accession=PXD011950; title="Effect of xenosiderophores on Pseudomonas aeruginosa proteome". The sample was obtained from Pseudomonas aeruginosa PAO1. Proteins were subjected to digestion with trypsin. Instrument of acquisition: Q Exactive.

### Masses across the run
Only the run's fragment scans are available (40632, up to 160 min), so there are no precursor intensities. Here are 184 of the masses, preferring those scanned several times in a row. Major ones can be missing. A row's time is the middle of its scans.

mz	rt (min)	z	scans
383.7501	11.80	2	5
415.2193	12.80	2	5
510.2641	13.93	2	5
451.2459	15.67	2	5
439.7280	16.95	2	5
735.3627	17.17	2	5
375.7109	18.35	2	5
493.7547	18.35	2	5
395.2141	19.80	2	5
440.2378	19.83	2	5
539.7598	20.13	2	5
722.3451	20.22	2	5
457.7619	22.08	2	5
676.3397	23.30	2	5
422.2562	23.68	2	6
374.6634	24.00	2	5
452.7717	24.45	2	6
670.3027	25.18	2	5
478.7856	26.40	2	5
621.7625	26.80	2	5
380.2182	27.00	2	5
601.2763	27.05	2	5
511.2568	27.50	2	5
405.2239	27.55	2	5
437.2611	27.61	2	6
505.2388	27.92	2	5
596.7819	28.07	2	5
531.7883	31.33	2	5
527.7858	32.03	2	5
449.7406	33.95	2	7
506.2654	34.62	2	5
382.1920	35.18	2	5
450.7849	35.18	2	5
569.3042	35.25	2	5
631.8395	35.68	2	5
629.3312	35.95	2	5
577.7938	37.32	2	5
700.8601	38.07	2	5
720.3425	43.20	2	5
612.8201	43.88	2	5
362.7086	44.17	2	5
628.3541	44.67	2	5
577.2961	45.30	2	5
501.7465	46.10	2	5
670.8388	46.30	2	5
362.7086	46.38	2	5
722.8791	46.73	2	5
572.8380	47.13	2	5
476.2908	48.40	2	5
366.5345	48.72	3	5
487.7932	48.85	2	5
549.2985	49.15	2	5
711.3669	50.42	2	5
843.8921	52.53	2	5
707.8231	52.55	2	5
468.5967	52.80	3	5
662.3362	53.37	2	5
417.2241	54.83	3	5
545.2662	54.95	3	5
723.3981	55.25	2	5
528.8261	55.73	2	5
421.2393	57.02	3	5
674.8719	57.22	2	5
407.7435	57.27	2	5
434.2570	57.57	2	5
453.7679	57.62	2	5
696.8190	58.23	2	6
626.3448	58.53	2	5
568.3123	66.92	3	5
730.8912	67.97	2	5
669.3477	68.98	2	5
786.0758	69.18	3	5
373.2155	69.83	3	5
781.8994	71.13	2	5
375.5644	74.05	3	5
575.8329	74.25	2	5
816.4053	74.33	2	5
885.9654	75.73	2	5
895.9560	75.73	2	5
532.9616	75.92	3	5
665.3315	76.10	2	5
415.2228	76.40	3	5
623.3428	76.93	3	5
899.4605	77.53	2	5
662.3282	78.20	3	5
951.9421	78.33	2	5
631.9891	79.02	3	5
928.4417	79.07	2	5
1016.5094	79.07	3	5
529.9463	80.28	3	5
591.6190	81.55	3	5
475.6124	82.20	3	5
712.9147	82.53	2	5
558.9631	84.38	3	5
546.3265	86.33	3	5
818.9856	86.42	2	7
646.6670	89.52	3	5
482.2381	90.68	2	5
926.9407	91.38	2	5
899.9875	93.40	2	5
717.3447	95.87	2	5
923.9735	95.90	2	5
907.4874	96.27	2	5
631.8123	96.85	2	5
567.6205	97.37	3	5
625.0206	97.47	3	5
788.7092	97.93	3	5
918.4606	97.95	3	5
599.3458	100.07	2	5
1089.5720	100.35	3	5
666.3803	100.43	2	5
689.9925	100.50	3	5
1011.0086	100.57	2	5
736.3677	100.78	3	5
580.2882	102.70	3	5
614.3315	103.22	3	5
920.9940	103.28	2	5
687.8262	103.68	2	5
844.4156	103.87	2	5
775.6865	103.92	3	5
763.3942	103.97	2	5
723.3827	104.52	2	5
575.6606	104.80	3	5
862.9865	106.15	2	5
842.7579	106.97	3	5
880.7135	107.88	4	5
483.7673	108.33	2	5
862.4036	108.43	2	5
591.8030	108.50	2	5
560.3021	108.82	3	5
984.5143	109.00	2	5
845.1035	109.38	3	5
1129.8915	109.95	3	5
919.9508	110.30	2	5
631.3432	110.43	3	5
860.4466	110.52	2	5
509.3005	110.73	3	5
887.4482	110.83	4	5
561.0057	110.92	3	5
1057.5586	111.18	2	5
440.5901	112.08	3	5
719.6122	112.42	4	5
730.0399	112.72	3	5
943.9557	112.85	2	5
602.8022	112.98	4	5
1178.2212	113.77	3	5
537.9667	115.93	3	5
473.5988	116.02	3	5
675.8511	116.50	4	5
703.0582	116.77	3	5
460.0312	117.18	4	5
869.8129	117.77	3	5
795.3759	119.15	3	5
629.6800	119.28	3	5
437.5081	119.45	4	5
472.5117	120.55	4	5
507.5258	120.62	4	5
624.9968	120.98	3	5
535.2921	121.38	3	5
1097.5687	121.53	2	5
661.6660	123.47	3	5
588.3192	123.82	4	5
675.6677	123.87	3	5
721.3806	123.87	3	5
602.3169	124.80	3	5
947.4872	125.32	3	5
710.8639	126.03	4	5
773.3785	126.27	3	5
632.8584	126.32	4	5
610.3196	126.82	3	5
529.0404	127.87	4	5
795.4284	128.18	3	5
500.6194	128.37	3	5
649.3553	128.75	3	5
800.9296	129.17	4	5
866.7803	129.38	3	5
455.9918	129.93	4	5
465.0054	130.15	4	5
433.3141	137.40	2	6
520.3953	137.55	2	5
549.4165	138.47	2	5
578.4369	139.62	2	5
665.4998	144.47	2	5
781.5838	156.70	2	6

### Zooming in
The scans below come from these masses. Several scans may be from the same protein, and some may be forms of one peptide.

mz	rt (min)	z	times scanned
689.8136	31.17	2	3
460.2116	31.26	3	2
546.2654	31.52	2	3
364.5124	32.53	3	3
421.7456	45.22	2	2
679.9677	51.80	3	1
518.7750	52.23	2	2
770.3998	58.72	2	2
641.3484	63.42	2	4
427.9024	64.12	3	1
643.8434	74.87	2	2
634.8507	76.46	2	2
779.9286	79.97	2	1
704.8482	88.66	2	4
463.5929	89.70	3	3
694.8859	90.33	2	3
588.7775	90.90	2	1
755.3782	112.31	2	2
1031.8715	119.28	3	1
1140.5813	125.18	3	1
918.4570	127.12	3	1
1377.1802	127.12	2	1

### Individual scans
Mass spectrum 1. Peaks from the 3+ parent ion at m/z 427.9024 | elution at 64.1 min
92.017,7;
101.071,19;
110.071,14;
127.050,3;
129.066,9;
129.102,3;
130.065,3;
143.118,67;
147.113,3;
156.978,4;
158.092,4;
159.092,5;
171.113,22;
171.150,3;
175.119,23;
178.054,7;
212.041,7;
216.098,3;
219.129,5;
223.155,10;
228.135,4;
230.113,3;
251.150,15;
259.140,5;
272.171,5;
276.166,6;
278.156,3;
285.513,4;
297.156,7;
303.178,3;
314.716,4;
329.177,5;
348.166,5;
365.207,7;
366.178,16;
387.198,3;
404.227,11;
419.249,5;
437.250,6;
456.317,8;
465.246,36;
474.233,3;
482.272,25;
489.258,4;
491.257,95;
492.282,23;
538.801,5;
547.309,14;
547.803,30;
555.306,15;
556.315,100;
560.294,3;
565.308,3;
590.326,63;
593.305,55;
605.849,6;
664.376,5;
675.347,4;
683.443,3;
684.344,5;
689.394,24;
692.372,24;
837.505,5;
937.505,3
ID: HIDVQVVSQTR, probability 0.99
Protein: DNA-directed RNA polymerase subunit alpha (rpoA, O52760)
Fragment annotation:
92.017,7 [n/a];
101.071,19 [Imm-Q];
110.071,14 [Imm-H];
127.050,3 [n/a];
129.066,9 [n/a];
129.102,3 [n/a];
130.065,3 [n/a];
143.118,67 [n/a];
147.113,3 [n/a];
156.978,4 [n/a];
158.092,4 [y1-NH3];
159.092,5 [n/a];
171.113,22 [n/a];
171.150,3 [n/a];
175.119,23 [y1];
178.054,7 [n/a];
212.041,7 [n/a];
216.098,3 [internal SQ];
219.129,5 [n/a];
223.155,10 [a2];
228.135,4 [internal VQ];
230.113,3 [internal QT];
251.150,15 [b2];
259.140,5 [y2-NH3];
272.171,5 [n/a];
276.166,6 [y2];
278.156,3 [n/a];
285.513,4 [n/a];
297.156,7 [b5^2];
303.178,3 [n/a];
314.716,4 [n/a];
329.177,5 [n/a];
348.166,5 [b3-H2O];
365.207,7 [n/a];
366.178,16 [b3];
387.198,3 [y3-NH3];
404.227,11 [y3];
419.249,5 [n/a];
437.250,6 [a4];
456.317,8 [n/a];
465.246,36 [b4];
474.233,3 [y4-NH3];
482.272,25 [n/a];
489.258,4 [n/a];
491.257,95 [y4];
492.282,23 [n/a];
538.801,5 [n/a];
547.309,14 [n/a];
547.803,30 [n/a];
555.306,15 [n/a];
556.315,100 [n/a];
560.294,3 [n/a];
565.308,3 [a5];
590.326,63 [y5];
593.305,55 [b5];
605.849,6 [n/a];
664.376,5 [a6];
675.347,4 [b6-NH3];
683.443,3 [n/a];
684.344,5 [n/a];
689.394,24 [y6];
692.372,24 [b6];
837.505,5 [n/a];
937.505,3 [n/a]

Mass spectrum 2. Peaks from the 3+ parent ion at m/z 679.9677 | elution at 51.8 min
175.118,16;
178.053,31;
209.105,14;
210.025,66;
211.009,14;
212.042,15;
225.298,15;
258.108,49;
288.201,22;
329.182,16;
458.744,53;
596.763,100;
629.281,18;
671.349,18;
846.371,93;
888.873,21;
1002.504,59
ID: GRGYEPADARQSDEDESR, probability 0.60
Protein: DNA-directed RNA polymerase subunit alpha (rpoA, O52760), if the peptide is right
Fragment annotation:
175.118,16 [y1];
178.053,31 [n/a];
209.105,14 [n/a];
210.025,66 [n/a];
211.009,14 [n/a];
212.042,15 [n/a];
225.298,15 [n/a];
258.108,49 [internal ADA];
288.201,22 [n/a];
329.182,16 [n/a];
458.744,53 [n/a];
596.763,100 [y10^2];
629.281,18 [n/a];
671.349,18 [n/a];
846.371,93 [b8];
888.873,21 [b16^2];
1002.504,59 [n/a]

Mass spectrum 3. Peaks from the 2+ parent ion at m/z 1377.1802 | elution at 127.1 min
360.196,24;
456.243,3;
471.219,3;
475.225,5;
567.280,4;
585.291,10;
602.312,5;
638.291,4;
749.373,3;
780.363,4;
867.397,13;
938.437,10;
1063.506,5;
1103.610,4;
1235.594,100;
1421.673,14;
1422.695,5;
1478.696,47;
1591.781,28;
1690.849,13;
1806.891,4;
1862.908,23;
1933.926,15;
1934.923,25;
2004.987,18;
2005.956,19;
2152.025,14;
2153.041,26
ID: TSVSNIFAAGDVIGWPSLASAAYDQGR, probability 0.99
Protein: Soluble pyridine nucleotide transhydrogenase (sthA, P57112)
Fragment annotation:
360.196,24 [y3];
456.243,3 [internal PSLAS];
471.219,3 [b5-H2O];
475.225,5 [y4];
567.280,4 [n/a];
585.291,10 [b6-NH3];
602.312,5 [b6];
638.291,4 [y5];
749.373,3 [b7];
780.363,4 [y7];
867.397,13 [y8];
938.437,10 [y9];
1063.506,5 [b11];
1103.610,4 [n/a];
1235.594,100 [y12];
1421.673,14 [y13];
1422.695,5 [n/a];
1478.696,47 [y14];
1591.781,28 [y15];
1690.849,13 [y16];
1806.891,4 [n/a];
1862.908,23 [y18];
1933.926,15 [y19];
1934.923,25 [y19 13C];
2004.987,18 [y20];
2005.956,19 [n/a];
2152.025,14 [y21];
2153.041,26 [y21 13C]

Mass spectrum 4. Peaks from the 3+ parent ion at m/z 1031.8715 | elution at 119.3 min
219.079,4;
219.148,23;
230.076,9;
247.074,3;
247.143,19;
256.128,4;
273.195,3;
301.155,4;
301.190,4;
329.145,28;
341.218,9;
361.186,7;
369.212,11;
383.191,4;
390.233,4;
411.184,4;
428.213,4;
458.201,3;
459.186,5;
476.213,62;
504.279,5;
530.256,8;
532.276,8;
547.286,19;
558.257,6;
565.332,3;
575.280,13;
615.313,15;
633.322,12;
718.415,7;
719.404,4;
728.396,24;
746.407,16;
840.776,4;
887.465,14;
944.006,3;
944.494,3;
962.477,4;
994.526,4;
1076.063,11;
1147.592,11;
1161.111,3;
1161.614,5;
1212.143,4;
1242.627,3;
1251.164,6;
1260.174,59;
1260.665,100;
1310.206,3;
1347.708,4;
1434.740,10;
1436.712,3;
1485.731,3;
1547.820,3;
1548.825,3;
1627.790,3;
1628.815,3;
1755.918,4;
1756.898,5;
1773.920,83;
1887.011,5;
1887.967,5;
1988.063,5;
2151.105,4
ID: FVNDVPTGIYTIPEISSIGKNESELTAAK, probability 0.99
Protein: Soluble pyridine nucleotide transhydrogenase (sthA, P57112)
Fragment annotation:
219.079,4 [n/a];
219.148,23 [a2];
230.076,9 [internal ND];
247.074,3 [n/a];
247.143,19 [b2];
256.128,4 [internal PTG];
273.195,3 [n/a];
301.155,4 [n/a];
301.190,4 [n/a];
329.145,28 [internal VND];
341.218,9 [n/a];
361.186,7 [b3];
369.212,11 [internal PTGI];
383.191,4 [n/a];
390.233,4 [y4];
411.184,4 [n/a];
428.213,4 [internal VNDV];
458.201,3 [b4-H2O];
459.186,5 [b4-NH3];
476.213,62 [b4];
504.279,5 [n/a];
530.256,8 [n/a];
532.276,8 [internal PTGIY];
547.286,19 [a5];
558.257,6 [b5-NH3];
565.332,3 [n/a];
575.280,13 [b5];
615.313,15 [n/a];
633.322,12 [internal PTGIYT];
718.415,7 [n/a];
719.404,4 [n/a];
728.396,24 [n/a];
746.407,16 [n/a];
840.776,4 [n/a];
887.465,14 [y17^2];
944.006,3 [y18^2];
944.494,3 [n/a];
962.477,4 [y9];
994.526,4 [y19^2];
1076.063,11 [y20^2];
1147.592,11 [y11];
1161.111,3 [y22^2];
1161.614,5 [y22^2 13C];
1212.143,4 [n/a];
1242.627,3 [n/a];
1251.164,6 [y24-H2O^2];
1260.174,59 [y24^2];
1260.665,100 [y12];
1310.206,3 [n/a];
1347.708,4 [y13];
1434.740,10 [y14];
1436.712,3 [n/a];
1485.731,3 [n/a];
1547.820,3 [y15];
1548.825,3 [y15 13C];
1627.790,3 [n/a];
1628.815,3 [n/a];
1755.918,4 [y17-H2O];
1756.898,5 [y17-NH3];
1773.920,83 [y17];
1887.011,5 [y18];
1887.967,5 [n/a];
1988.063,5 [y19];
2151.105,4 [y20]

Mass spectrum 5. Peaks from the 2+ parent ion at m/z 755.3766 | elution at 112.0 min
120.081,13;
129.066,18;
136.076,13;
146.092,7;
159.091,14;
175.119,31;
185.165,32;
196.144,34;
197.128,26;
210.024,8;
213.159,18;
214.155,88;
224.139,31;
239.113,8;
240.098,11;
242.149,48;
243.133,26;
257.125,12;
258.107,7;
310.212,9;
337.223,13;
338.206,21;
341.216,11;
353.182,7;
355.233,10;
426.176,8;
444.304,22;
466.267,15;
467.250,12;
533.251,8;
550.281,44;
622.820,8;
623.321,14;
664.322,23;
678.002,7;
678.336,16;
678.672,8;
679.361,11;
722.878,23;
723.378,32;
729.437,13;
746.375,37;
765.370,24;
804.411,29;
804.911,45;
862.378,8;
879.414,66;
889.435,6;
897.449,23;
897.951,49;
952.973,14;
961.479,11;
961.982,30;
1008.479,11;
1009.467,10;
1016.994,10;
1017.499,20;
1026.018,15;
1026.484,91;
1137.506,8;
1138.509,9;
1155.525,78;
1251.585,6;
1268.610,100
ID: QIIEFNTNPMFR, probability 0.99
Protein: Soluble pyridine nucleotide transhydrogenase (sthA, P57112)
Fragment annotation:
120.081,13 [Imm-F];
129.066,18 [n/a];
136.076,13 [n/a];
146.092,7 [n/a];
159.091,14 [n/a];
175.119,31 [y1];
185.165,32 [n/a];
196.144,34 [n/a];
197.128,26 [n/a];
210.024,8 [n/a];
213.159,18 [n/a];
214.155,88 [a2];
224.139,31 [b2-H2O];
239.113,8 [n/a];
240.098,11 [n/a];
242.149,48 [b2];
243.133,26 [internal IE];
257.125,12 [n/a];
258.107,7 [n/a];
310.212,9 [n/a];
337.223,13 [b3-H2O];
338.206,21 [b3-NH3];
341.216,11 [n/a];
353.182,7 [n/a];
355.233,10 [b3];
426.176,8 [n/a];
444.304,22 [n/a];
466.267,15 [b4-H2O];
467.250,12 [b4-NH3];
533.251,8 [y4-NH3];
550.281,44 [y4];
622.820,8 [n/a];
623.321,14 [n/a];
664.322,23 [y5];
678.002,7 [n/a];
678.336,16 [n/a];
678.672,8 [n/a];
679.361,11 [n/a];
722.878,23 [n/a];
723.378,32 [n/a];
729.437,13 [n/a];
746.375,37 [p-H2O^2];
765.370,24 [y6];
804.411,29 [n/a];
804.911,45 [n/a];
862.378,8 [n/a];
879.414,66 [y7];
889.435,6 [n/a];
897.449,23 [n/a];
897.951,49 [n/a];
952.973,14 [n/a];
961.479,11 [n/a];
961.982,30 [n/a];
1008.479,11 [y8-H2O];
1009.467,10 [n/a];
1016.994,10 [n/a];
1017.499,20 [n/a];
1026.018,15 [n/a];
1026.484,91 [y8];
1137.506,8 [y9-H2O];
1138.509,9 [y9-H2O 13C];
1155.525,78 [y9];
1251.585,6 [y10-NH3];
1268.610,100 [y10]

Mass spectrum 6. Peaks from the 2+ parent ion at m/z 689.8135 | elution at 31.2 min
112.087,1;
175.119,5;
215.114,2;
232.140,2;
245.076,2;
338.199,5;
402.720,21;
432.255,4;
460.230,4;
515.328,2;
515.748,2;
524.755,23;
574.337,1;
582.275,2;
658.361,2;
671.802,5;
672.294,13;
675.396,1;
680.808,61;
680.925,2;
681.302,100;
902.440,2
ID: QSDEDESRSIGR, probability 0.99
Protein: DNA-directed RNA polymerase subunit alpha (rpoA, O52760)
Fragment annotation:
112.087,1 [Imm-R-NH3];
175.119,5 [y1];
215.114,2 [y2-NH3];
232.140,2 [y2];
245.076,2 [internal DE];
338.199,5 [y6^2];
402.720,21 [y7^2];
432.255,4 [y4];
460.230,4 [y8^2];
515.328,2 [n/a];
515.748,2 [y9-H2O^2];
524.755,23 [y9^2];
574.337,1 [n/a];
582.275,2 [y10^2];
658.361,2 [y6-NH3];
671.802,5 [n/a];
672.294,13 [n/a];
675.396,1 [y6];
680.808,61 [p-H2O^2];
680.925,2 [n/a];
681.302,100 [p-NH3^2];
902.440,2 [y8-NH3]

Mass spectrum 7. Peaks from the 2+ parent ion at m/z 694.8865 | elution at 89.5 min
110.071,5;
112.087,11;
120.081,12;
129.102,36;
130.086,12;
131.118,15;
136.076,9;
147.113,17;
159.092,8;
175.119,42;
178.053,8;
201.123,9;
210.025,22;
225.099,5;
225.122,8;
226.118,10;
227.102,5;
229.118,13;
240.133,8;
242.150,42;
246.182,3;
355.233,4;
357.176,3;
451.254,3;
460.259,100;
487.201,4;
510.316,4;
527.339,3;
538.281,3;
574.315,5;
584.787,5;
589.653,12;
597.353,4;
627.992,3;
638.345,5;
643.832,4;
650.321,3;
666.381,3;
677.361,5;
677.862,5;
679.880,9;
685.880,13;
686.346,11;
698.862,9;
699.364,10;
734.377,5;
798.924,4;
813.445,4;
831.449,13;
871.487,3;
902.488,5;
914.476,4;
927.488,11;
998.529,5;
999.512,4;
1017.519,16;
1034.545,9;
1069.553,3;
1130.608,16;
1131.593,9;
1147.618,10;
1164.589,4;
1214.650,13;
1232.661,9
ID: LQLDASFSPVRR, probability 0.99
Protein: DNA-directed RNA polymerase subunit alpha (rpoA, O52760)
Fragment annotation:
110.071,5 [n/a];
112.087,11 [Imm-R-NH3];
120.081,12 [Imm-F];
129.102,36 [n/a];
130.086,12 [n/a];
131.118,15 [n/a];
136.076,9 [n/a];
147.113,17 [n/a];
159.092,8 [n/a];
175.119,42 [y1];
178.053,8 [n/a];
201.123,9 [n/a];
210.025,22 [n/a];
225.099,5 [n/a];
225.122,8 [b2-NH3];
226.118,10 [n/a];
227.102,5 [n/a];
229.118,13 [n/a];
240.133,8 [n/a];
242.150,42 [b2];
246.182,3 [n/a];
355.233,4 [b3];
357.176,3 [internal QLD];
451.254,3 [y8-H2O^2];
460.259,100 [y8^2];
487.201,4 [n/a];
510.316,4 [y4-NH3];
527.339,3 [y4];
538.281,3 [n/a];
574.315,5 [y10^2];
584.787,5 [n/a];
589.653,12 [n/a];
597.353,4 [n/a];
627.992,3 [n/a];
638.345,5 [y11^2];
643.832,4 [n/a];
650.321,3 [n/a];
666.381,3 [n/a];
677.361,5 [n/a];
677.862,5 [n/a];
679.880,9 [n/a];
685.880,13 [p-H2O^2];
686.346,11 [n/a];
698.862,9 [n/a];
699.364,10 [n/a];
734.377,5 [n/a];
798.924,4 [n/a];
813.445,4 [n/a];
831.449,13 [y7-NH3];
871.487,3 [n/a];
902.488,5 [y8-NH3];
914.476,4 [n/a];
927.488,11 [n/a];
998.529,5 [n/a];
999.512,4 [n/a];
1017.519,16 [y9-NH3];
1034.545,9 [y9];
1069.553,3 [n/a];
1130.608,16 [n/a];
1131.593,9 [n/a];
1147.618,10 [y10];
1164.589,4 [n/a];
1214.650,13 [b11];
1232.661,9 [n/a]
Probable second peptide in the scan: LDEEKAPETAANFKEYVK, charge 3, m/z 694.69; its peaks: y1 147.113, b2 229.118, y2 246.182, b4 487.201, y5 666.381, y6 813.445, y7 927.488, y8 998.529

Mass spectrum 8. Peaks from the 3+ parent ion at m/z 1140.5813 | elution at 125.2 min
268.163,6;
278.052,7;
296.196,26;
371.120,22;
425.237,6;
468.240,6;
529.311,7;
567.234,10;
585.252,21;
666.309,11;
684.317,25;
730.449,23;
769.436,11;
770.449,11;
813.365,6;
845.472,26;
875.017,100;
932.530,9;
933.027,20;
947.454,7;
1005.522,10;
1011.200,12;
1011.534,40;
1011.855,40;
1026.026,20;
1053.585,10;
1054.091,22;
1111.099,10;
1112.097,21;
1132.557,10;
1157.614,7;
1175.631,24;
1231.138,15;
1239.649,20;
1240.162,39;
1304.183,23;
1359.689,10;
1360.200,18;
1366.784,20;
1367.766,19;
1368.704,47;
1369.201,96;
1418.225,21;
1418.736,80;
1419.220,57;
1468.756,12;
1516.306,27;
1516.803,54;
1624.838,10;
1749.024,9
ID: GDSEPVVEEQEDEIDPILLRPVDDLELTVR, probability 0.90
Protein: DNA-directed RNA polymerase subunit alpha (rpoA, O52760)
Fragment annotation:
268.163,6 [n/a];
278.052,7 [n/a];
296.196,26 [internal PVV];
371.120,22 [b4-H2O];
425.237,6 [internal EPVV];
468.240,6 [n/a];
529.311,7 [n/a];
567.234,10 [b6-H2O];
585.252,21 [b6];
666.309,11 [b7-H2O];
684.317,25 [b7];
730.449,23 [y6];
769.436,11 [n/a];
770.449,11 [n/a];
813.365,6 [b8];
845.472,26 [y7];
875.017,100 [y15^2];
932.530,9 [y16^2];
933.027,20 [n/a];
947.454,7 [n/a];
1005.522,10 [n/a];
1011.200,12 [n/a];
1011.534,40 [n/a];
1011.855,40 [n/a];
1026.026,20 [n/a];
1053.585,10 [y18^2];
1054.091,22 [y18^2 13C];
1111.099,10 [y19^2];
1112.097,21 [n/a];
1132.557,10 [b20^2];
1157.614,7 [n/a];
1175.631,24 [y20^2];
1231.138,15 [y21-NH3^2];
1239.649,20 [y21^2];
1240.162,39 [y21^2 13C];
1304.183,23 [y22^2];
1359.689,10 [y23-H2O^2];
1360.200,18 [y23-NH3^2];
1366.784,20 [n/a];
1367.766,19 [n/a];
1368.704,47 [y23^2];
1369.201,96 [y23^2 13C];
1418.225,21 [y24^2];
1418.736,80 [n/a];
1419.220,57 [n/a];
1468.756,12 [n/a];
1516.306,27 [y26^2];
1516.803,54 [y26^2 13C];
1624.838,10 [n/a];
1749.024,9 [y15]

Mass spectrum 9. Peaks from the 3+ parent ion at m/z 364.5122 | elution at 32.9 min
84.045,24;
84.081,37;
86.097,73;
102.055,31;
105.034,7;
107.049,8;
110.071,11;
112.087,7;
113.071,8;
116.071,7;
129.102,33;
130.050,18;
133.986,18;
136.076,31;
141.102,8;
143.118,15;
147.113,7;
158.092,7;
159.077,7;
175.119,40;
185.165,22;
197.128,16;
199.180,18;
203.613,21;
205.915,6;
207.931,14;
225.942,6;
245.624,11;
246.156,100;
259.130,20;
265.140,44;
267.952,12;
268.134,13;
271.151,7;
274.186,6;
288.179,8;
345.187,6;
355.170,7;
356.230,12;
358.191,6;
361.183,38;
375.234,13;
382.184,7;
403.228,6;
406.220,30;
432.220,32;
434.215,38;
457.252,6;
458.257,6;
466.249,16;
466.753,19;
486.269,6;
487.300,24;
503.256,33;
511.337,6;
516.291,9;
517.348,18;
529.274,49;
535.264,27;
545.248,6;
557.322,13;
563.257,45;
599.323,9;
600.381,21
ID: GRGYEPADAR, probability 0.99
Protein: DNA-directed RNA polymerase subunit alpha (rpoA, O52760)
Fragment annotation:
84.045,24 [Imm-E-H2O];
84.081,37 [n/a];
86.097,73 [n/a];
102.055,31 [Imm-E];
105.034,7 [n/a];
107.049,8 [n/a];
110.071,11 [n/a];
112.087,7 [Imm-R-NH3];
113.071,8 [n/a];
116.071,7 [n/a];
129.102,33 [n/a];
130.050,18 [n/a];
133.986,18 [n/a];
136.076,31 [Imm-Y];
141.102,8 [n/a];
143.118,15 [n/a];
147.113,7 [n/a];
158.092,7 [y1-NH3];
159.077,7 [n/a];
175.119,40 [y1];
185.165,22 [n/a];
197.128,16 [n/a];
199.180,18 [n/a];
203.613,21 [n/a];
205.915,6 [n/a];
207.931,14 [n/a];
225.942,6 [n/a];
245.624,11 [n/a];
246.156,100 [y2];
259.130,20 [n/a];
265.140,44 [y5^2];
267.952,12 [n/a];
268.134,13 [n/a];
271.151,7 [b3];
274.186,6 [n/a];
288.179,8 [n/a];
345.187,6 [n/a];
355.170,7 [n/a];
356.230,12 [n/a];
358.191,6 [n/a];
361.183,38 [y3];
375.234,13 [n/a];
382.184,7 [n/a];
403.228,6 [n/a];
406.220,30 [a4];
432.220,32 [y4];
434.215,38 [b4];
457.252,6 [n/a];
458.257,6 [n/a];
466.249,16 [n/a];
466.753,19 [n/a];
486.269,6 [n/a];
487.300,24 [n/a];
503.256,33 [n/a];
511.337,6 [n/a];
516.291,9 [n/a];
517.348,18 [n/a];
529.274,49 [y5];
535.264,27 [a5];
545.248,6 [b5-H2O];
557.322,13 [n/a];
563.257,45 [b5];
599.323,9 [n/a];
600.381,21 [n/a]

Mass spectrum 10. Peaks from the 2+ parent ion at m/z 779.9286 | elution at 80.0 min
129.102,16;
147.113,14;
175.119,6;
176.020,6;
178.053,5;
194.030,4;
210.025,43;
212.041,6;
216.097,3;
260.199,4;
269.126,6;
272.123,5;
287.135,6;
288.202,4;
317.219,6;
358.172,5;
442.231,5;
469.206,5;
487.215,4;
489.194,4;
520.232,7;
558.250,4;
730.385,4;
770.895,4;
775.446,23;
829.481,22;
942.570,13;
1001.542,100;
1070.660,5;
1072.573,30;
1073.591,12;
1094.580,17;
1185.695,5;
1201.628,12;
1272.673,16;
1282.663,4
ID: TGNTDKLGLENVGIK, probability 0.99
Protein: Soluble pyridine nucleotide transhydrogenase (sthA, P57112)
Fragment annotation:
129.102,16 [y1-H2O];
147.113,14 [y1];
175.119,6 [n/a];
176.020,6 [n/a];
178.053,5 [n/a];
194.030,4 [n/a];
210.025,43 [n/a];
212.041,6 [n/a];
216.097,3 [n/a];
260.199,4 [y2];
269.126,6 [n/a];
272.123,5 [n/a];
287.135,6 [n/a];
288.202,4 [n/a];
317.219,6 [y3];
358.172,5 [n/a];
442.231,5 [b9-NH3^2];
469.206,5 [n/a];
487.215,4 [n/a];
489.194,4 [b5];
520.232,7 [n/a];
558.250,4 [n/a];
730.385,4 [b7];
770.895,4 [n/a];
775.446,23 [n/a];
829.481,22 [y8];
942.570,13 [y9];
1001.542,100 [n/a];
1070.660,5 [y10];
1072.573,30 [n/a];
1073.591,12 [n/a];
1094.580,17 [n/a];
1185.695,5 [y11];
1201.628,12 [n/a];
1272.673,16 [n/a];
1282.663,4 [n/a]
Probable second peptide in the scan: ASQAEAPEPYVGALR, charge 2, m/z 779.90; its peaks: y1 175.119, b3 287.135, y2 288.202, b4 358.172, b5 487.215, b6 558.250, y7 775.446, y9 1001.542, y11 1201.628

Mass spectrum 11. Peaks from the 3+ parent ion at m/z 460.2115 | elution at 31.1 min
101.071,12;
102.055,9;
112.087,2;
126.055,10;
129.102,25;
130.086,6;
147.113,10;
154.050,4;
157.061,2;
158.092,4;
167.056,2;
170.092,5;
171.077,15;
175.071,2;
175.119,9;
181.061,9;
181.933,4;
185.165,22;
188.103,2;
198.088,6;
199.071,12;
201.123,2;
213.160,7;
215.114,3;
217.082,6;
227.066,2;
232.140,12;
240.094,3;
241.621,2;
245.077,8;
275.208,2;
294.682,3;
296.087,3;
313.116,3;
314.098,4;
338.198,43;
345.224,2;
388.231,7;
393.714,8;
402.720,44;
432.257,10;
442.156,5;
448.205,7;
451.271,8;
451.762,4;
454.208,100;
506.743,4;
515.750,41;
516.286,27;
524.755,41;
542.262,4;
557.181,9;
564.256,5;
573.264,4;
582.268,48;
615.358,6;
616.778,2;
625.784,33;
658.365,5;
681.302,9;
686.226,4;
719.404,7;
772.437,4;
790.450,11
The same neutral mass as scan 6, in a different charge state and at about the same time. Recurring here: that scan's y1, y2, y4, y6^2, y7^2, y9^2 and y10^2.
ID: QSDEDESRSIGR, probability 0.99
Protein: DNA-directed RNA polymerase subunit alpha (rpoA, O52760)
Fragment annotation:
101.071,12 [a1];
102.055,9 [Imm-E];
112.087,2 [Imm-R-NH3];
126.055,10 [n/a];
129.102,25 [n/a];
130.086,6 [n/a];
147.113,10 [n/a];
154.050,4 [n/a];
157.061,2 [n/a];
158.092,4 [y1-NH3];
167.056,2 [n/a];
170.092,5 [n/a];
171.077,15 [n/a];
175.071,2 [n/a];
175.119,9 [y1];
181.061,9 [n/a];
181.933,4 [n/a];
185.165,22 [n/a];
188.103,2 [a2];
198.088,6 [b2-H2O];
199.071,12 [b2-NH3];
201.123,2 [internal SI];
213.160,7 [n/a];
215.114,3 [y2-NH3];
217.082,6 [internal ES];
227.066,2 [internal DE-H2O];
232.140,12 [y2];
240.094,3 [n/a];
241.621,2 [n/a];
245.077,8 [internal DE];
275.208,2 [n/a];
294.682,3 [y5^2];
296.087,3 [n/a];
313.116,3 [b3-H2O];
314.098,4 [b3-NH3];
338.198,43 [y6^2];
345.224,2 [y3];
388.231,7 [n/a];
393.714,8 [y7-H2O^2];
402.720,44 [y7^2];
432.257,10 [y4];
442.156,5 [b4-H2O];
448.205,7 [n/a];
451.271,8 [n/a];
451.762,4 [n/a];
454.208,100 [p-H2O^3];
506.743,4 [n/a];
515.750,41 [y9-H2O^2];
516.286,27 [n/a];
524.755,41 [y9^2];
542.262,4 [n/a];
557.181,9 [b5-H2O];
564.256,5 [n/a];
573.264,4 [y10-H2O^2];
582.268,48 [y10^2];
615.358,6 [n/a];
616.778,2 [y11-H2O^2];
625.784,33 [y11^2];
658.365,5 [y6-NH3];
681.302,9 [n/a];
686.226,4 [b6-H2O];
719.404,7 [n/a];
772.437,4 [n/a];
790.450,11 [n/a]

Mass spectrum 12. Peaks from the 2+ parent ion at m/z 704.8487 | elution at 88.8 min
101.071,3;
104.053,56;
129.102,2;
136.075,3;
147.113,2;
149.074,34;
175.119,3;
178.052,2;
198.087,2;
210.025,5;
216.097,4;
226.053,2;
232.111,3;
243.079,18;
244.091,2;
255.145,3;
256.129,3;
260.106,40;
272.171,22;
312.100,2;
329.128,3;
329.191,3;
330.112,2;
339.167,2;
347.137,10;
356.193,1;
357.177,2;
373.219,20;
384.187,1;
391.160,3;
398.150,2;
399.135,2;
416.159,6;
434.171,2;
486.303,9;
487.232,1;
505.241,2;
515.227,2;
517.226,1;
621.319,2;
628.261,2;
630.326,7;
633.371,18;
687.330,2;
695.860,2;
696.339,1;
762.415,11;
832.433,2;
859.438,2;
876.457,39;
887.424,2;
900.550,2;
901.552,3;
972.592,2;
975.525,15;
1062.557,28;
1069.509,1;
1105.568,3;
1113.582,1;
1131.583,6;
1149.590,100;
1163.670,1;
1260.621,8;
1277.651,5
ID: MQSSVNEFLTPR, probability 0.99
Protein: DNA-directed RNA polymerase subunit alpha (rpoA, O52760)
Fragment annotation:
101.071,3 [Imm-Q];
104.053,56 [Imm-M];
129.102,2 [n/a];
136.075,3 [n/a];
147.113,2 [n/a];
149.074,34 [n/a];
175.119,3 [y1];
178.052,2 [n/a];
198.087,2 [internal QS-H2O];
210.025,5 [n/a];
216.097,4 [internal QS];
226.053,2 [n/a];
232.111,3 [a2];
243.079,18 [b2-NH3];
244.091,2 [internal NE];
255.145,3 [y2-NH3];
256.129,3 [n/a];
260.106,40 [b2];
272.171,22 [y2];
312.100,2 [n/a];
329.128,3 [b3-H2O];
329.191,3 [n/a];
330.112,2 [b3-NH3];
339.167,2 [n/a];
347.137,10 [b3];
356.193,1 [y3-NH3];
357.177,2 [n/a];
373.219,20 [y3];
384.187,1 [n/a];
391.160,3 [internal NEF];
398.150,2 [n/a];
399.135,2 [n/a];
416.159,6 [b4-H2O];
434.171,2 [b4];
486.303,9 [y4];
487.232,1 [n/a];
505.241,2 [n/a];
515.227,2 [b5-H2O];
517.226,1 [n/a];
621.319,2 [n/a];
628.261,2 [n/a];
630.326,7 [y11-H2O^2];
633.371,18 [y5];
687.330,2 [n/a];
695.860,2 [n/a];
696.339,1 [p-NH3^2];
762.415,11 [y6];
832.433,2 [n/a];
859.438,2 [y7-NH3];
876.457,39 [y7];
887.424,2 [n/a];
900.550,2 [n/a];
901.552,3 [n/a];
972.592,2 [n/a];
975.525,15 [y8];
1062.557,28 [y9];
1069.509,1 [n/a];
1105.568,3 [n/a];
1113.582,1 [n/a];
1131.583,6 [y10-H2O];
1149.590,100 [y10];
1163.670,1 [n/a];
1260.621,8 [y11-NH3];
1277.651,5 [y11]

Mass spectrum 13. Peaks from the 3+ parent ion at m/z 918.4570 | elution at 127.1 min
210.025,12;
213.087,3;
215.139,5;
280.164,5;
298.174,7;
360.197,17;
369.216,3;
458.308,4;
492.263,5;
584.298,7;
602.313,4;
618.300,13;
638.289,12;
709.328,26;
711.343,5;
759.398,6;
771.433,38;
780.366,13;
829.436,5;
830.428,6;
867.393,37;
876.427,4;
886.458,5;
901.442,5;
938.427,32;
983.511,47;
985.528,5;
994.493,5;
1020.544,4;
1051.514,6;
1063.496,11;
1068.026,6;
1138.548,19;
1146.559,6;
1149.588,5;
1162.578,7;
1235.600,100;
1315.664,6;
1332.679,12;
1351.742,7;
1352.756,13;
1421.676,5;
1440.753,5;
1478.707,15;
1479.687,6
Same neutral mass as scan 3, in a different charge state and at about the same time. Recurring here: that scan's y3, y5, y7, y8, y9, y12, y13 and y14.
ID: TSVSNIFAAGDVIGWPSLASAAYDQGR, probability 0.99
Protein: Soluble pyridine nucleotide transhydrogenase (sthA, P57112)
Fragment annotation:
210.025,12 [n/a];
213.087,3 [n/a];
215.139,5 [n/a];
280.164,5 [internal PSL-H2O];
298.174,7 [internal PSL];
360.197,17 [y3];
369.216,3 [n/a];
458.308,4 [n/a];
492.263,5 [n/a];
584.298,7 [b6-H2O];
602.313,4 [b6];
618.300,13 [y12^2];
638.289,12 [y5];
709.328,26 [y6];
711.343,5 [y13^2];
759.398,6 [n/a];
771.433,38 [n/a];
780.366,13 [y7];
829.436,5 [n/a];
830.428,6 [n/a];
867.393,37 [y8];
876.427,4 [n/a];
886.458,5 [n/a];
901.442,5 [n/a];
938.427,32 [y9];
983.511,47 [n/a];
985.528,5 [n/a];
994.493,5 [n/a];
1020.544,4 [n/a];
1051.514,6 [y10];
1063.496,11 [b11];
1068.026,6 [n/a];
1138.548,19 [y11];
1146.559,6 [n/a];
1149.588,5 [n/a];
1162.578,7 [b12];
1235.600,100 [y12];
1315.664,6 [b14-NH3];
1332.679,12 [b14];
1351.742,7 [n/a];
1352.756,13 [n/a];
1421.676,5 [y13];
1440.753,5 [n/a];
1478.707,15 [y14];
1479.687,6 [n/a]

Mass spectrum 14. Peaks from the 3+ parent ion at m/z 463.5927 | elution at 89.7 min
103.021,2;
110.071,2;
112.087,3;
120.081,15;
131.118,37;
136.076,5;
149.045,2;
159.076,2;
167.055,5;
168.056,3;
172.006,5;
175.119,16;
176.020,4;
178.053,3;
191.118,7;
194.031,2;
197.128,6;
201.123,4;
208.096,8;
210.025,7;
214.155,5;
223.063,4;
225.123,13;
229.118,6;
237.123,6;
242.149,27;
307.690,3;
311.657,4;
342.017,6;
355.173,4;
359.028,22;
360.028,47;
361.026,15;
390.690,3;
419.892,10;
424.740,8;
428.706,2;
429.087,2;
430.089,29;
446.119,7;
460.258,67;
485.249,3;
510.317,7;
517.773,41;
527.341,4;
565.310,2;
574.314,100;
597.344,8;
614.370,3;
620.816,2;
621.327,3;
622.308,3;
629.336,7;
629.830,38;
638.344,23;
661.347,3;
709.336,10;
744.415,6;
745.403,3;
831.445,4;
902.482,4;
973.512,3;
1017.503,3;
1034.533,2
Same neutral mass as scan 7, at another charge and at about the same time. The peaks in common include that scan's b2, y1, y4, y8^2, y9, y10^2 and y11^2.
ID: LQLDASFSPVRR, probability 0.99
Protein: DNA-directed RNA polymerase subunit alpha (rpoA, O52760)
Fragment annotation:
103.021,2 [n/a];
110.071,2 [n/a];
112.087,3 [Imm-R-NH3];
120.081,15 [Imm-F];
131.118,37 [n/a];
136.076,5 [n/a];
149.045,2 [n/a];
159.076,2 [internal AS];
167.055,5 [n/a];
168.056,3 [n/a];
172.006,5 [n/a];
175.119,16 [y1];
176.020,4 [n/a];
178.053,3 [n/a];
191.118,7 [n/a];
194.031,2 [n/a];
197.128,6 [internal PV];
201.123,4 [internal LD-CO];
208.096,8 [n/a];
210.025,7 [n/a];
214.155,5 [a2];
223.063,4 [n/a];
225.123,13 [b2-NH3];
229.118,6 [internal LD];
237.123,6 [n/a];
242.149,27 [b2];
307.690,3 [y5^2];
311.657,4 [n/a];
342.017,6 [n/a];
355.173,4 [n/a];
359.028,22 [n/a];
360.028,47 [n/a];
361.026,15 [n/a];
390.690,3 [n/a];
419.892,10 [n/a];
424.740,8 [y7^2];
428.706,2 [n/a];
429.087,2 [n/a];
430.089,29 [n/a];
446.119,7 [n/a];
460.258,67 [y8^2];
485.249,3 [n/a];
510.317,7 [y4-NH3];
517.773,41 [y9^2];
527.341,4 [y4];
565.310,2 [y10-H2O^2];
574.314,100 [y10^2];
597.344,8 [y5-NH3];
614.370,3 [y5];
620.816,2 [n/a];
621.327,3 [n/a];
622.308,3 [n/a];
629.336,7 [y11-H2O^2];
629.830,38 [y11-NH3^2];
638.344,23 [y11^2];
661.347,3 [n/a];
709.336,10 [n/a];
744.415,6 [y6-NH3];
745.403,3 [n/a];
831.445,4 [y7-NH3];
902.482,4 [y8-NH3];
973.512,3 [n/a];
1017.503,3 [y9-NH3];
1034.533,2 [y9]

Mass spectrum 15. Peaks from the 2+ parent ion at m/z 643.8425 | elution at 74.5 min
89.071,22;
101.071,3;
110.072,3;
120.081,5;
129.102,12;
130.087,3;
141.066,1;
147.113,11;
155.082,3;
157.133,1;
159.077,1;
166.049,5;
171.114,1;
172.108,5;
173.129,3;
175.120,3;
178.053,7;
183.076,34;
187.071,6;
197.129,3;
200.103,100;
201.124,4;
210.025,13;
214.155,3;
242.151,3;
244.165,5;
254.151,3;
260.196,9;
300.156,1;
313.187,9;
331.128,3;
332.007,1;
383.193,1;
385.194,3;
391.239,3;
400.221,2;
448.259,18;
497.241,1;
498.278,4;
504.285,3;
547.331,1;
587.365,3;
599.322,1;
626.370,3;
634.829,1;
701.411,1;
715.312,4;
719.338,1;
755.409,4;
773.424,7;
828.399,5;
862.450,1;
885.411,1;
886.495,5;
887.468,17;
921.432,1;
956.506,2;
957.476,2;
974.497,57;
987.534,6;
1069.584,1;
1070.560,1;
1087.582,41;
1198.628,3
ID: AQISNEPVGMLK, probability 0.99
Protein: Soluble pyridine nucleotide transhydrogenase (sthA, P57112)
Fragment annotation:
89.071,22 [n/a];
101.071,3 [Imm-Q];
110.072,3 [n/a];
120.081,5 [n/a];
129.102,12 [y1-H2O];
130.087,3 [y1-NH3];
141.066,1 [n/a];
147.113,11 [y1];
155.082,3 [n/a];
157.133,1 [n/a];
159.077,1 [n/a];
166.049,5 [n/a];
171.114,1 [n/a];
172.108,5 [a2];
173.129,3 [internal IS-CO];
175.120,3 [n/a];
178.053,7 [n/a];
183.076,34 [b2-NH3];
187.071,6 [n/a];
197.129,3 [internal PV];
200.103,100 [b2];
201.124,4 [internal IS];
210.025,13 [n/a];
214.155,3 [internal QI-CO];
242.151,3 [internal QI];
244.165,5 [n/a];
254.151,3 [internal PVG];
260.196,9 [y2];
300.156,1 [n/a];
313.187,9 [b3];
331.128,3 [internal SNE];
332.007,1 [n/a];
383.193,1 [b4-NH3];
385.194,3 [internal PVGM];
391.239,3 [y3];
400.221,2 [b4];
448.259,18 [y4];
497.241,1 [b5-NH3];
498.278,4 [internal PVGML];
504.285,3 [n/a];
547.331,1 [y5];
587.365,3 [n/a];
599.322,1 [y11-H2O^2];
626.370,3 [n/a];
634.829,1 [n/a];
701.411,1 [n/a];
715.312,4 [n/a];
719.338,1 [n/a];
755.409,4 [y7-H2O];
773.424,7 [y7];
828.399,5 [n/a];
862.450,1 [n/a];
885.411,1 [n/a];
886.495,5 [n/a];
887.468,17 [y8];
921.432,1 [n/a];
956.506,2 [n/a];
957.476,2 [y9-NH3];
974.497,57 [y9];
987.534,6 [n/a];
1069.584,1 [y10-H2O];
1070.560,1 [y10-NH3];
1087.582,41 [y10];
1198.628,3 [y11-NH3]

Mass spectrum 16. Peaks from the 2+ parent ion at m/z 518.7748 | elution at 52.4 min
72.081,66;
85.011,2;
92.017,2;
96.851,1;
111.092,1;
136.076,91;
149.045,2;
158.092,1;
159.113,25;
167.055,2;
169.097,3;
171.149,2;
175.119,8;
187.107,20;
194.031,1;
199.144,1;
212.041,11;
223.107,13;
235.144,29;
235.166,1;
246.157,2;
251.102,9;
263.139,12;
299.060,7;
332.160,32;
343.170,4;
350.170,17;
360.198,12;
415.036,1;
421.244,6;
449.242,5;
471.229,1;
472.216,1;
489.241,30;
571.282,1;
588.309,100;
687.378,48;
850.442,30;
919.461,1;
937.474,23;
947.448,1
ID: VSYVVENAR, probability 0.99
Protein: DNA-directed RNA polymerase subunit alpha (rpoA, O52760)
Fragment annotation:
72.081,66 [Imm-V];
85.011,2 [n/a];
92.017,2 [n/a];
96.851,1 [n/a];
111.092,1 [n/a];
136.076,91 [Imm-Y];
149.045,2 [n/a];
158.092,1 [y1-NH3];
159.113,25 [a2];
167.055,2 [n/a];
169.097,3 [b2-H2O];
171.149,2 [internal VV-CO];
175.119,8 [y1];
187.107,20 [b2];
194.031,1 [n/a];
199.144,1 [internal VV];
212.041,11 [n/a];
223.107,13 [internal SY-CO];
235.144,29 [internal YV-CO];
235.166,1 [n/a];
246.157,2 [y2];
251.102,9 [internal SY];
263.139,12 [internal YV];
299.060,7 [n/a];
332.160,32 [b3-H2O];
343.170,4 [y3-NH3];
350.170,17 [b3];
360.198,12 [y3];
415.036,1 [n/a];
421.244,6 [a4];
449.242,5 [b4];
471.229,1 [y4-H2O];
472.216,1 [y4-NH3];
489.241,30 [y4];
571.282,1 [y5-NH3];
588.309,100 [y5];
687.378,48 [y6];
850.442,30 [y7];
919.461,1 [y8-H2O];
937.474,23 [y8];
947.448,1 [n/a]

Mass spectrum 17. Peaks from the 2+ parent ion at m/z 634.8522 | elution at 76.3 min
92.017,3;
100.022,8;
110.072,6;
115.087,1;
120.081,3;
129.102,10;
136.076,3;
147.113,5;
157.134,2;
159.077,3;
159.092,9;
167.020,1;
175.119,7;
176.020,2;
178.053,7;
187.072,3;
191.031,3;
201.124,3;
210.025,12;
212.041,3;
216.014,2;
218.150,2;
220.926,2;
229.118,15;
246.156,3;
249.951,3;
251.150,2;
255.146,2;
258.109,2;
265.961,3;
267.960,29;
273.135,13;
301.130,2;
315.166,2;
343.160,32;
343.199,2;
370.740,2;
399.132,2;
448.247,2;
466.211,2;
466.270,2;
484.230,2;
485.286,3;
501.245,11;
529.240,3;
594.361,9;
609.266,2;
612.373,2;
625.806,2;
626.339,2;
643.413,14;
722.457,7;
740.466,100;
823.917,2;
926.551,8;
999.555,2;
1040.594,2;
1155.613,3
ID: LDNWPPASLKK, probability 0.99
Protein: DNA-directed RNA polymerase subunit alpha (rpoA, O52760)
Fragment annotation:
92.017,3 [n/a];
100.022,8 [n/a];
110.072,6 [n/a];
115.087,1 [n/a];
120.081,3 [n/a];
129.102,10 [y1-H2O];
136.076,3 [n/a];
147.113,5 [y1];
157.134,2 [n/a];
159.077,3 [internal AS];
159.092,9 [Imm-W];
167.020,1 [n/a];
175.119,7 [n/a];
176.020,2 [n/a];
178.053,7 [n/a];
187.072,3 [n/a];
191.031,3 [n/a];
201.124,3 [a2];
210.025,12 [n/a];
212.041,3 [n/a];
216.014,2 [n/a];
218.150,2 [n/a];
220.926,2 [n/a];
229.118,15 [b2];
246.156,3 [n/a];
249.951,3 [n/a];
251.150,2 [n/a];
255.146,2 [n/a];
258.109,2 [n/a];
265.961,3 [n/a];
267.960,29 [n/a];
273.135,13 [internal NW-CO];
301.130,2 [internal NW];
315.166,2 [a3];
343.160,32 [b3];
343.199,2 [n/a];
370.740,2 [y7^2];
399.132,2 [n/a];
448.247,2 [n/a];
466.211,2 [n/a];
466.270,2 [n/a];
484.230,2 [n/a];
485.286,3 [n/a];
501.245,11 [a4];
529.240,3 [b4];
594.361,9 [internal PPASLK];
609.266,2 [b5-NH3];
612.373,2 [n/a];
625.806,2 [n/a];
626.339,2 [p-NH3^2];
643.413,14 [y6];
722.457,7 [y7-H2O];
740.466,100 [y7];
823.917,2 [n/a];
926.551,8 [y8];
999.555,2 [n/a];
1040.594,2 [y9];
1155.613,3 [y10]

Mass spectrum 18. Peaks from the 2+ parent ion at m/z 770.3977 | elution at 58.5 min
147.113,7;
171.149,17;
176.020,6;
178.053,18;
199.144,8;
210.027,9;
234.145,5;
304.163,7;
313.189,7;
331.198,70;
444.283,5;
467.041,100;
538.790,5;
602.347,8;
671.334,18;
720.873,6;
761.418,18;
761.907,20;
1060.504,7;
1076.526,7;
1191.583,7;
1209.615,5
ID: VVGGNC[Carbamidomethyl]THLGTIPSK, probability 0.99
Protein: Soluble pyridine nucleotide transhydrogenase (sthA, P57112)
Fragment annotation:
147.113,7 [y1];
171.149,17 [a2];
176.020,6 [n/a];
178.053,18 [n/a];
199.144,8 [b2];
210.027,9 [n/a];
234.145,5 [y2];
304.163,7 [n/a];
313.189,7 [b4];
331.198,70 [y3];
444.283,5 [y4];
467.041,100 [n/a];
538.790,5 [n/a];
602.347,8 [y6];
671.334,18 [y13^2];
720.873,6 [y14^2];
761.418,18 [n/a];
761.907,20 [n/a];
1060.504,7 [n/a];
1076.526,7 [n/a];
1191.583,7 [b12-H2O];
1209.615,5 [b12]

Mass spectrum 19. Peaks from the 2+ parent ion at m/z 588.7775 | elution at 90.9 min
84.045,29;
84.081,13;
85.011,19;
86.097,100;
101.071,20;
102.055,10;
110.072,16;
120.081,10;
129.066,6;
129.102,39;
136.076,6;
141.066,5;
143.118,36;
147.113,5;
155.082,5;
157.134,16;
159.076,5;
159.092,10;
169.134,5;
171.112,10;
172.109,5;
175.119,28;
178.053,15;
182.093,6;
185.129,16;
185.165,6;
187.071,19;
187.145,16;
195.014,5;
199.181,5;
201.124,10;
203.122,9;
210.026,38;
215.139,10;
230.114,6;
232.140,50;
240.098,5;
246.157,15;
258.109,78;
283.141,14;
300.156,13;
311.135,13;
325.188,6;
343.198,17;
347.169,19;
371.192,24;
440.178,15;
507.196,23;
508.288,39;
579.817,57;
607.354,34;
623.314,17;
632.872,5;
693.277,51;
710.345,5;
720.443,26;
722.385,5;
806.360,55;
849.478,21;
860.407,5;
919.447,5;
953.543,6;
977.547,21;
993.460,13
ID: ADALLWC[Carbamidomethyl]N[Deamidated]GR, probability 0.99
Protein: Soluble pyridine nucleotide transhydrogenase (sthA, P57112)
Fragment annotation:
84.045,29 [n/a];
84.081,13 [n/a];
85.011,19 [n/a];
86.097,100 [Imm-L/I];
101.071,20 [n/a];
102.055,10 [n/a];
110.072,16 [n/a];
120.081,10 [n/a];
129.066,6 [n/a];
129.102,39 [n/a];
136.076,6 [n/a];
141.066,5 [n/a];
143.118,36 [n/a];
147.113,5 [n/a];
155.082,5 [n/a];
157.134,16 [n/a];
159.076,5 [a2];
159.092,10 [Imm-W];
169.134,5 [n/a];
171.112,10 [n/a];
172.109,5 [n/a];
175.119,28 [y1];
178.053,15 [n/a];
182.093,6 [n/a];
185.129,16 [n/a];
185.165,6 [n/a];
187.071,19 [b2];
187.145,16 [n/a];
195.014,5 [n/a];
199.181,5 [n/a];
201.124,10 [n/a];
203.122,9 [n/a];
210.026,38 [n/a];
215.139,10 [n/a];
230.114,6 [a3];
232.140,50 [y2];
240.098,5 [b3-H2O];
246.157,15 [n/a];
258.109,78 [b3];
283.141,14 [n/a];
300.156,13 [internal DAL];
311.135,13 [n/a];
325.188,6 [n/a];
343.198,17 [a4];
347.169,19 [y3];
371.192,24 [b4];
440.178,15 [n/a];
507.196,23 [y4];
508.288,39 [n/a];
579.817,57 [n/a];
607.354,34 [n/a];
623.314,17 [n/a];
632.872,5 [n/a];
693.277,51 [y5];
710.345,5 [n/a];
720.443,26 [n/a];
722.385,5 [n/a];
806.360,55 [y6];
849.478,21 [n/a];
860.407,5 [n/a];
919.447,5 [y7];
953.543,6 [n/a];
977.547,21 [n/a];
993.460,13 [n/a]

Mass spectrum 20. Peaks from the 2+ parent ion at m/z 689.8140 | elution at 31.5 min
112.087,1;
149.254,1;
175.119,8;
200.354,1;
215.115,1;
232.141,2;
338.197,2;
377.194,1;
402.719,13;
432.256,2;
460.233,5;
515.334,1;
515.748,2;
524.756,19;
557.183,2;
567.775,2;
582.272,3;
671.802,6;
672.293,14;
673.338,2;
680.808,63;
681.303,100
Same neutral mass as scan 11, at another charge and at about the same time. The peaks in common include scan 11's y1, y2, y4, y6^2, y7^2, y9^2 and y10^2.
ID: QSDEDESRSIGR, probability 0.99
Protein: DNA-directed RNA polymerase subunit alpha (rpoA, O52760)
Fragment annotation:
112.087,1 [Imm-R-NH3];
149.254,1 [n/a];
175.119,8 [y1];
200.354,1 [n/a];
215.115,1 [y2-NH3];
232.141,2 [y2];
338.197,2 [y6^2];
377.194,1 [n/a];
402.719,13 [y7^2];
432.256,2 [y4];
460.233,5 [y8^2];
515.334,1 [n/a];
515.748,2 [y9-H2O^2];
524.756,19 [y9^2];
557.183,2 [b5-H2O];
567.775,2 [n/a];
582.272,3 [y10^2];
671.802,6 [n/a];
672.293,14 [n/a];
673.338,2 [n/a];
680.808,63 [p-H2O^2];
681.303,100 [p-NH3^2]

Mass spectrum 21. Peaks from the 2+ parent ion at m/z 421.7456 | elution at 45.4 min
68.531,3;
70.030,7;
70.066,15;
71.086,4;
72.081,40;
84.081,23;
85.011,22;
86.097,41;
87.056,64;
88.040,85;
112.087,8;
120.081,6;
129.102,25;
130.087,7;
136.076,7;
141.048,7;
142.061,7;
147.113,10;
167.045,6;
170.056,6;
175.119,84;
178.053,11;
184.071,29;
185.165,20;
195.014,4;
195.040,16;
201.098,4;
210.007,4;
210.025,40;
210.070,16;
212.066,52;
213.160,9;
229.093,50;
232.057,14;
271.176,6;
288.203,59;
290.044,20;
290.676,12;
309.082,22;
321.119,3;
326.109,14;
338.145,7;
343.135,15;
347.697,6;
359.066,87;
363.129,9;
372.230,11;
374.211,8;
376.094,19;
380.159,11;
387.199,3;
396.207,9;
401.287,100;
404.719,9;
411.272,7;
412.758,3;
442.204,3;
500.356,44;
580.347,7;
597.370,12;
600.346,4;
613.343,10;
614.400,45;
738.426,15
ID: NNNVLIR, probability 0.99
Protein: Soluble pyridine nucleotide transhydrogenase (sthA, P57112)
Fragment annotation:
68.531,3 [n/a];
70.030,7 [n/a];
70.066,15 [n/a];
71.086,4 [n/a];
72.081,40 [Imm-V];
84.081,23 [n/a];
85.011,22 [n/a];
86.097,41 [Imm-L/I];
87.056,64 [a1];
88.040,85 [n/a];
112.087,8 [Imm-R-NH3];
120.081,6 [n/a];
129.102,25 [n/a];
130.087,7 [n/a];
136.076,7 [n/a];
141.048,7 [n/a];
142.061,7 [n/a];
147.113,10 [n/a];
167.045,6 [n/a];
170.056,6 [n/a];
175.119,84 [y1];
178.053,11 [n/a];
184.071,29 [n/a];
185.165,20 [internal VL-CO];
195.014,4 [n/a];
195.040,16 [n/a];
201.098,4 [a2];
210.007,4 [n/a];
210.025,40 [n/a];
210.070,16 [n/a];
212.066,52 [b2-NH3];
213.160,9 [internal VL];
229.093,50 [b2];
232.057,14 [n/a];
271.176,6 [y2-NH3];
288.203,59 [y2];
290.044,20 [n/a];
290.676,12 [n/a];
309.082,22 [n/a];
321.119,3 [n/a];
326.109,14 [b3-NH3];
338.145,7 [n/a];
343.135,15 [b3];
347.697,6 [n/a];
359.066,87 [n/a];
363.129,9 [n/a];
372.230,11 [n/a];
374.211,8 [n/a];
376.094,19 [n/a];
380.159,11 [n/a];
387.199,3 [n/a];
396.207,9 [n/a];
401.287,100 [y3];
404.719,9 [n/a];
411.272,7 [n/a];
412.758,3 [n/a];
442.204,3 [b4];
500.356,44 [y4];
580.347,7 [n/a];
597.370,12 [y5-NH3];
600.346,4 [n/a];
613.343,10 [n/a];
614.400,45 [y5];
738.426,15 [n/a]

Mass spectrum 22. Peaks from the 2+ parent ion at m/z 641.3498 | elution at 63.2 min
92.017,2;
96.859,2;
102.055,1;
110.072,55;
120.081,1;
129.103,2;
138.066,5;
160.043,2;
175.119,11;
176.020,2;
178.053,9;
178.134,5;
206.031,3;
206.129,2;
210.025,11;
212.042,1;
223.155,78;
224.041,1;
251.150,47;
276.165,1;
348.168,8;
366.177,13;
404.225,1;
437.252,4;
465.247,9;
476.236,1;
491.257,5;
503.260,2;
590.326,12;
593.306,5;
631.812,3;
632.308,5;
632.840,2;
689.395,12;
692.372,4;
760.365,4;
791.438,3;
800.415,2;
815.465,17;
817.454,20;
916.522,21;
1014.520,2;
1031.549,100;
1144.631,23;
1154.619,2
The same neutral mass as scan 1, at another charge. The peaks in common include that scan's b5, b6, y1, y2, y3, y4, y5 and y6.
ID: HIDVQVVSQTR, probability 0.99
Protein: DNA-directed RNA polymerase subunit alpha (rpoA, O52760)
Fragment annotation:
92.017,2 [n/a];
96.859,2 [n/a];
102.055,1 [n/a];
110.072,55 [Imm-H];
120.081,1 [n/a];
129.103,2 [n/a];
138.066,5 [n/a];
160.043,2 [n/a];
175.119,11 [y1];
176.020,2 [n/a];
178.053,9 [n/a];
178.134,5 [n/a];
206.031,3 [n/a];
206.129,2 [n/a];
210.025,11 [n/a];
212.042,1 [n/a];
223.155,78 [a2];
224.041,1 [n/a];
251.150,47 [b2];
276.165,1 [y2];
348.168,8 [b3-H2O];
366.177,13 [b3];
404.225,1 [y3];
437.252,4 [a4];
465.247,9 [b4];
476.236,1 [n/a];
491.257,5 [y4];
503.260,2 [n/a];
590.326,12 [y5];
593.306,5 [b5];
631.812,3 [n/a];
632.308,5 [n/a];
632.840,2 [p-NH3^2];
689.395,12 [y6];
692.372,4 [b6];
760.365,4 [n/a];
791.438,3 [b7];
800.415,2 [n/a];
815.465,17 [n/a];
817.454,20 [y7];
916.522,21 [y8];
1014.520,2 [y9-NH3];
1031.549,100 [y9];
1144.631,23 [y10];
1154.619,2 [n/a]

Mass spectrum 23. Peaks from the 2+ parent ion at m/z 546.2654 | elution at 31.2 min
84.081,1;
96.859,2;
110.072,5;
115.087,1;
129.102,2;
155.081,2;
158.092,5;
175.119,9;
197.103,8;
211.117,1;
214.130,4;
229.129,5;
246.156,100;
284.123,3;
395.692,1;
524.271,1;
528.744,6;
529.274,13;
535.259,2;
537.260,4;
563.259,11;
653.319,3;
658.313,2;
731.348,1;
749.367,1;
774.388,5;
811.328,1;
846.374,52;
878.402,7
Same neutral mass as scan 9, at another charge, but 2 min earlier. The peaks in common include that scan's b5, y1, y2 and y5.
ID: GRGYEPADAR, probability 0.99
Protein: DNA-directed RNA polymerase subunit alpha (rpoA, O52760)
Fragment annotation:
84.081,1 [n/a];
96.859,2 [n/a];
110.072,5 [n/a];
115.087,1 [n/a];
129.102,2 [n/a];
155.081,2 [n/a];
158.092,5 [y1-NH3];
175.119,9 [y1];
197.103,8 [b2-NH3];
211.117,1 [n/a];
214.130,4 [b2];
229.129,5 [y2-NH3];
246.156,100 [y2];
284.123,3 [internal PAD];
395.692,1 [n/a];
524.271,1 [n/a];
528.744,6 [n/a];
529.274,13 [y5];
535.259,2 [a5];
537.260,4 [p-H2O^2];
563.259,11 [b5];
653.319,3 [n/a];
658.313,2 [y6];
731.348,1 [b7];
749.367,1 [n/a];
774.388,5 [n/a];
811.328,1 [n/a];
846.374,52 [b8];
878.402,7 [y8]

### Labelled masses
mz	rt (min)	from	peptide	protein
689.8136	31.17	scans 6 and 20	QSDEDESRSIGR	rpoA
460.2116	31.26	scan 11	QSDEDESRSIGR	rpoA
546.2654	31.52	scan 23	GRGYEPADAR	rpoA
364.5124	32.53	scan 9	GRGYEPADAR	rpoA
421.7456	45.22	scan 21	NNNVLIR	sthA
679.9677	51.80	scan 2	GRGYEPADARQSDEDESR (uncertain)	rpoA, if the peptide is right
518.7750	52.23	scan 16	VSYVVENAR	rpoA
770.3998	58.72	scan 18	VVGGNC[Carbamidomethyl]THLGTIPSK	sthA
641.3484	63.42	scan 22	HIDVQVVSQTR	rpoA
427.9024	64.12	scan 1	HIDVQVVSQTR	rpoA
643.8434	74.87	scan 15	AQISNEPVGMLK	sthA
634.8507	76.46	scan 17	LDNWPPASLKK	rpoA
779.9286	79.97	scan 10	TGNTDKLGLENVGIK	sthA
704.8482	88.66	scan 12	MQSSVNEFLTPR	rpoA
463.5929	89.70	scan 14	LQLDASFSPVRR	rpoA
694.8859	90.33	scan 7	LQLDASFSPVRR	rpoA
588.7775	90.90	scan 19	ADALLWC[Carbamidomethyl]N[Deamidated]GR	sthA
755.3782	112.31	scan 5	QIIEFNTNPMFR	sthA
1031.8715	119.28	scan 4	FVNDVPTGIYTIPEISSIGKNESELTAAK	sthA
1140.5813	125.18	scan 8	GDSEPVVEEQEDEIDPILLRPVDDLELTVR	rpoA
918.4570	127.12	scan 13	TSVSNIFAAGDVIGWPSLASAAYDQGR	sthA
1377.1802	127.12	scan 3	TSVSNIFAAGDVIGWPSLASAAYDQGR	sthA

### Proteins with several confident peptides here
- Scans 1, 6, 7, 8, 9, 11, 12, 14, 16, 17, 20, 22 and 23: 8 peptides of DNA-directed RNA polymerase subunit alpha (rpoA, O52760). These scans cover residues 1-23, 148-190, 235-264 and 317-327 of its 333 residues. Scan 2 may belong here too.
- Scans 3, 4, 5, 10, 13, 15, 18, 19 and 21: 8 peptides of Soluble pyridine nucleotide transhydrogenase (sthA, P57112). These scans cover residues 39-53, 61-72, 228-234, 261-285, 300-326, 340-368 and 384-395 of its 464 residues.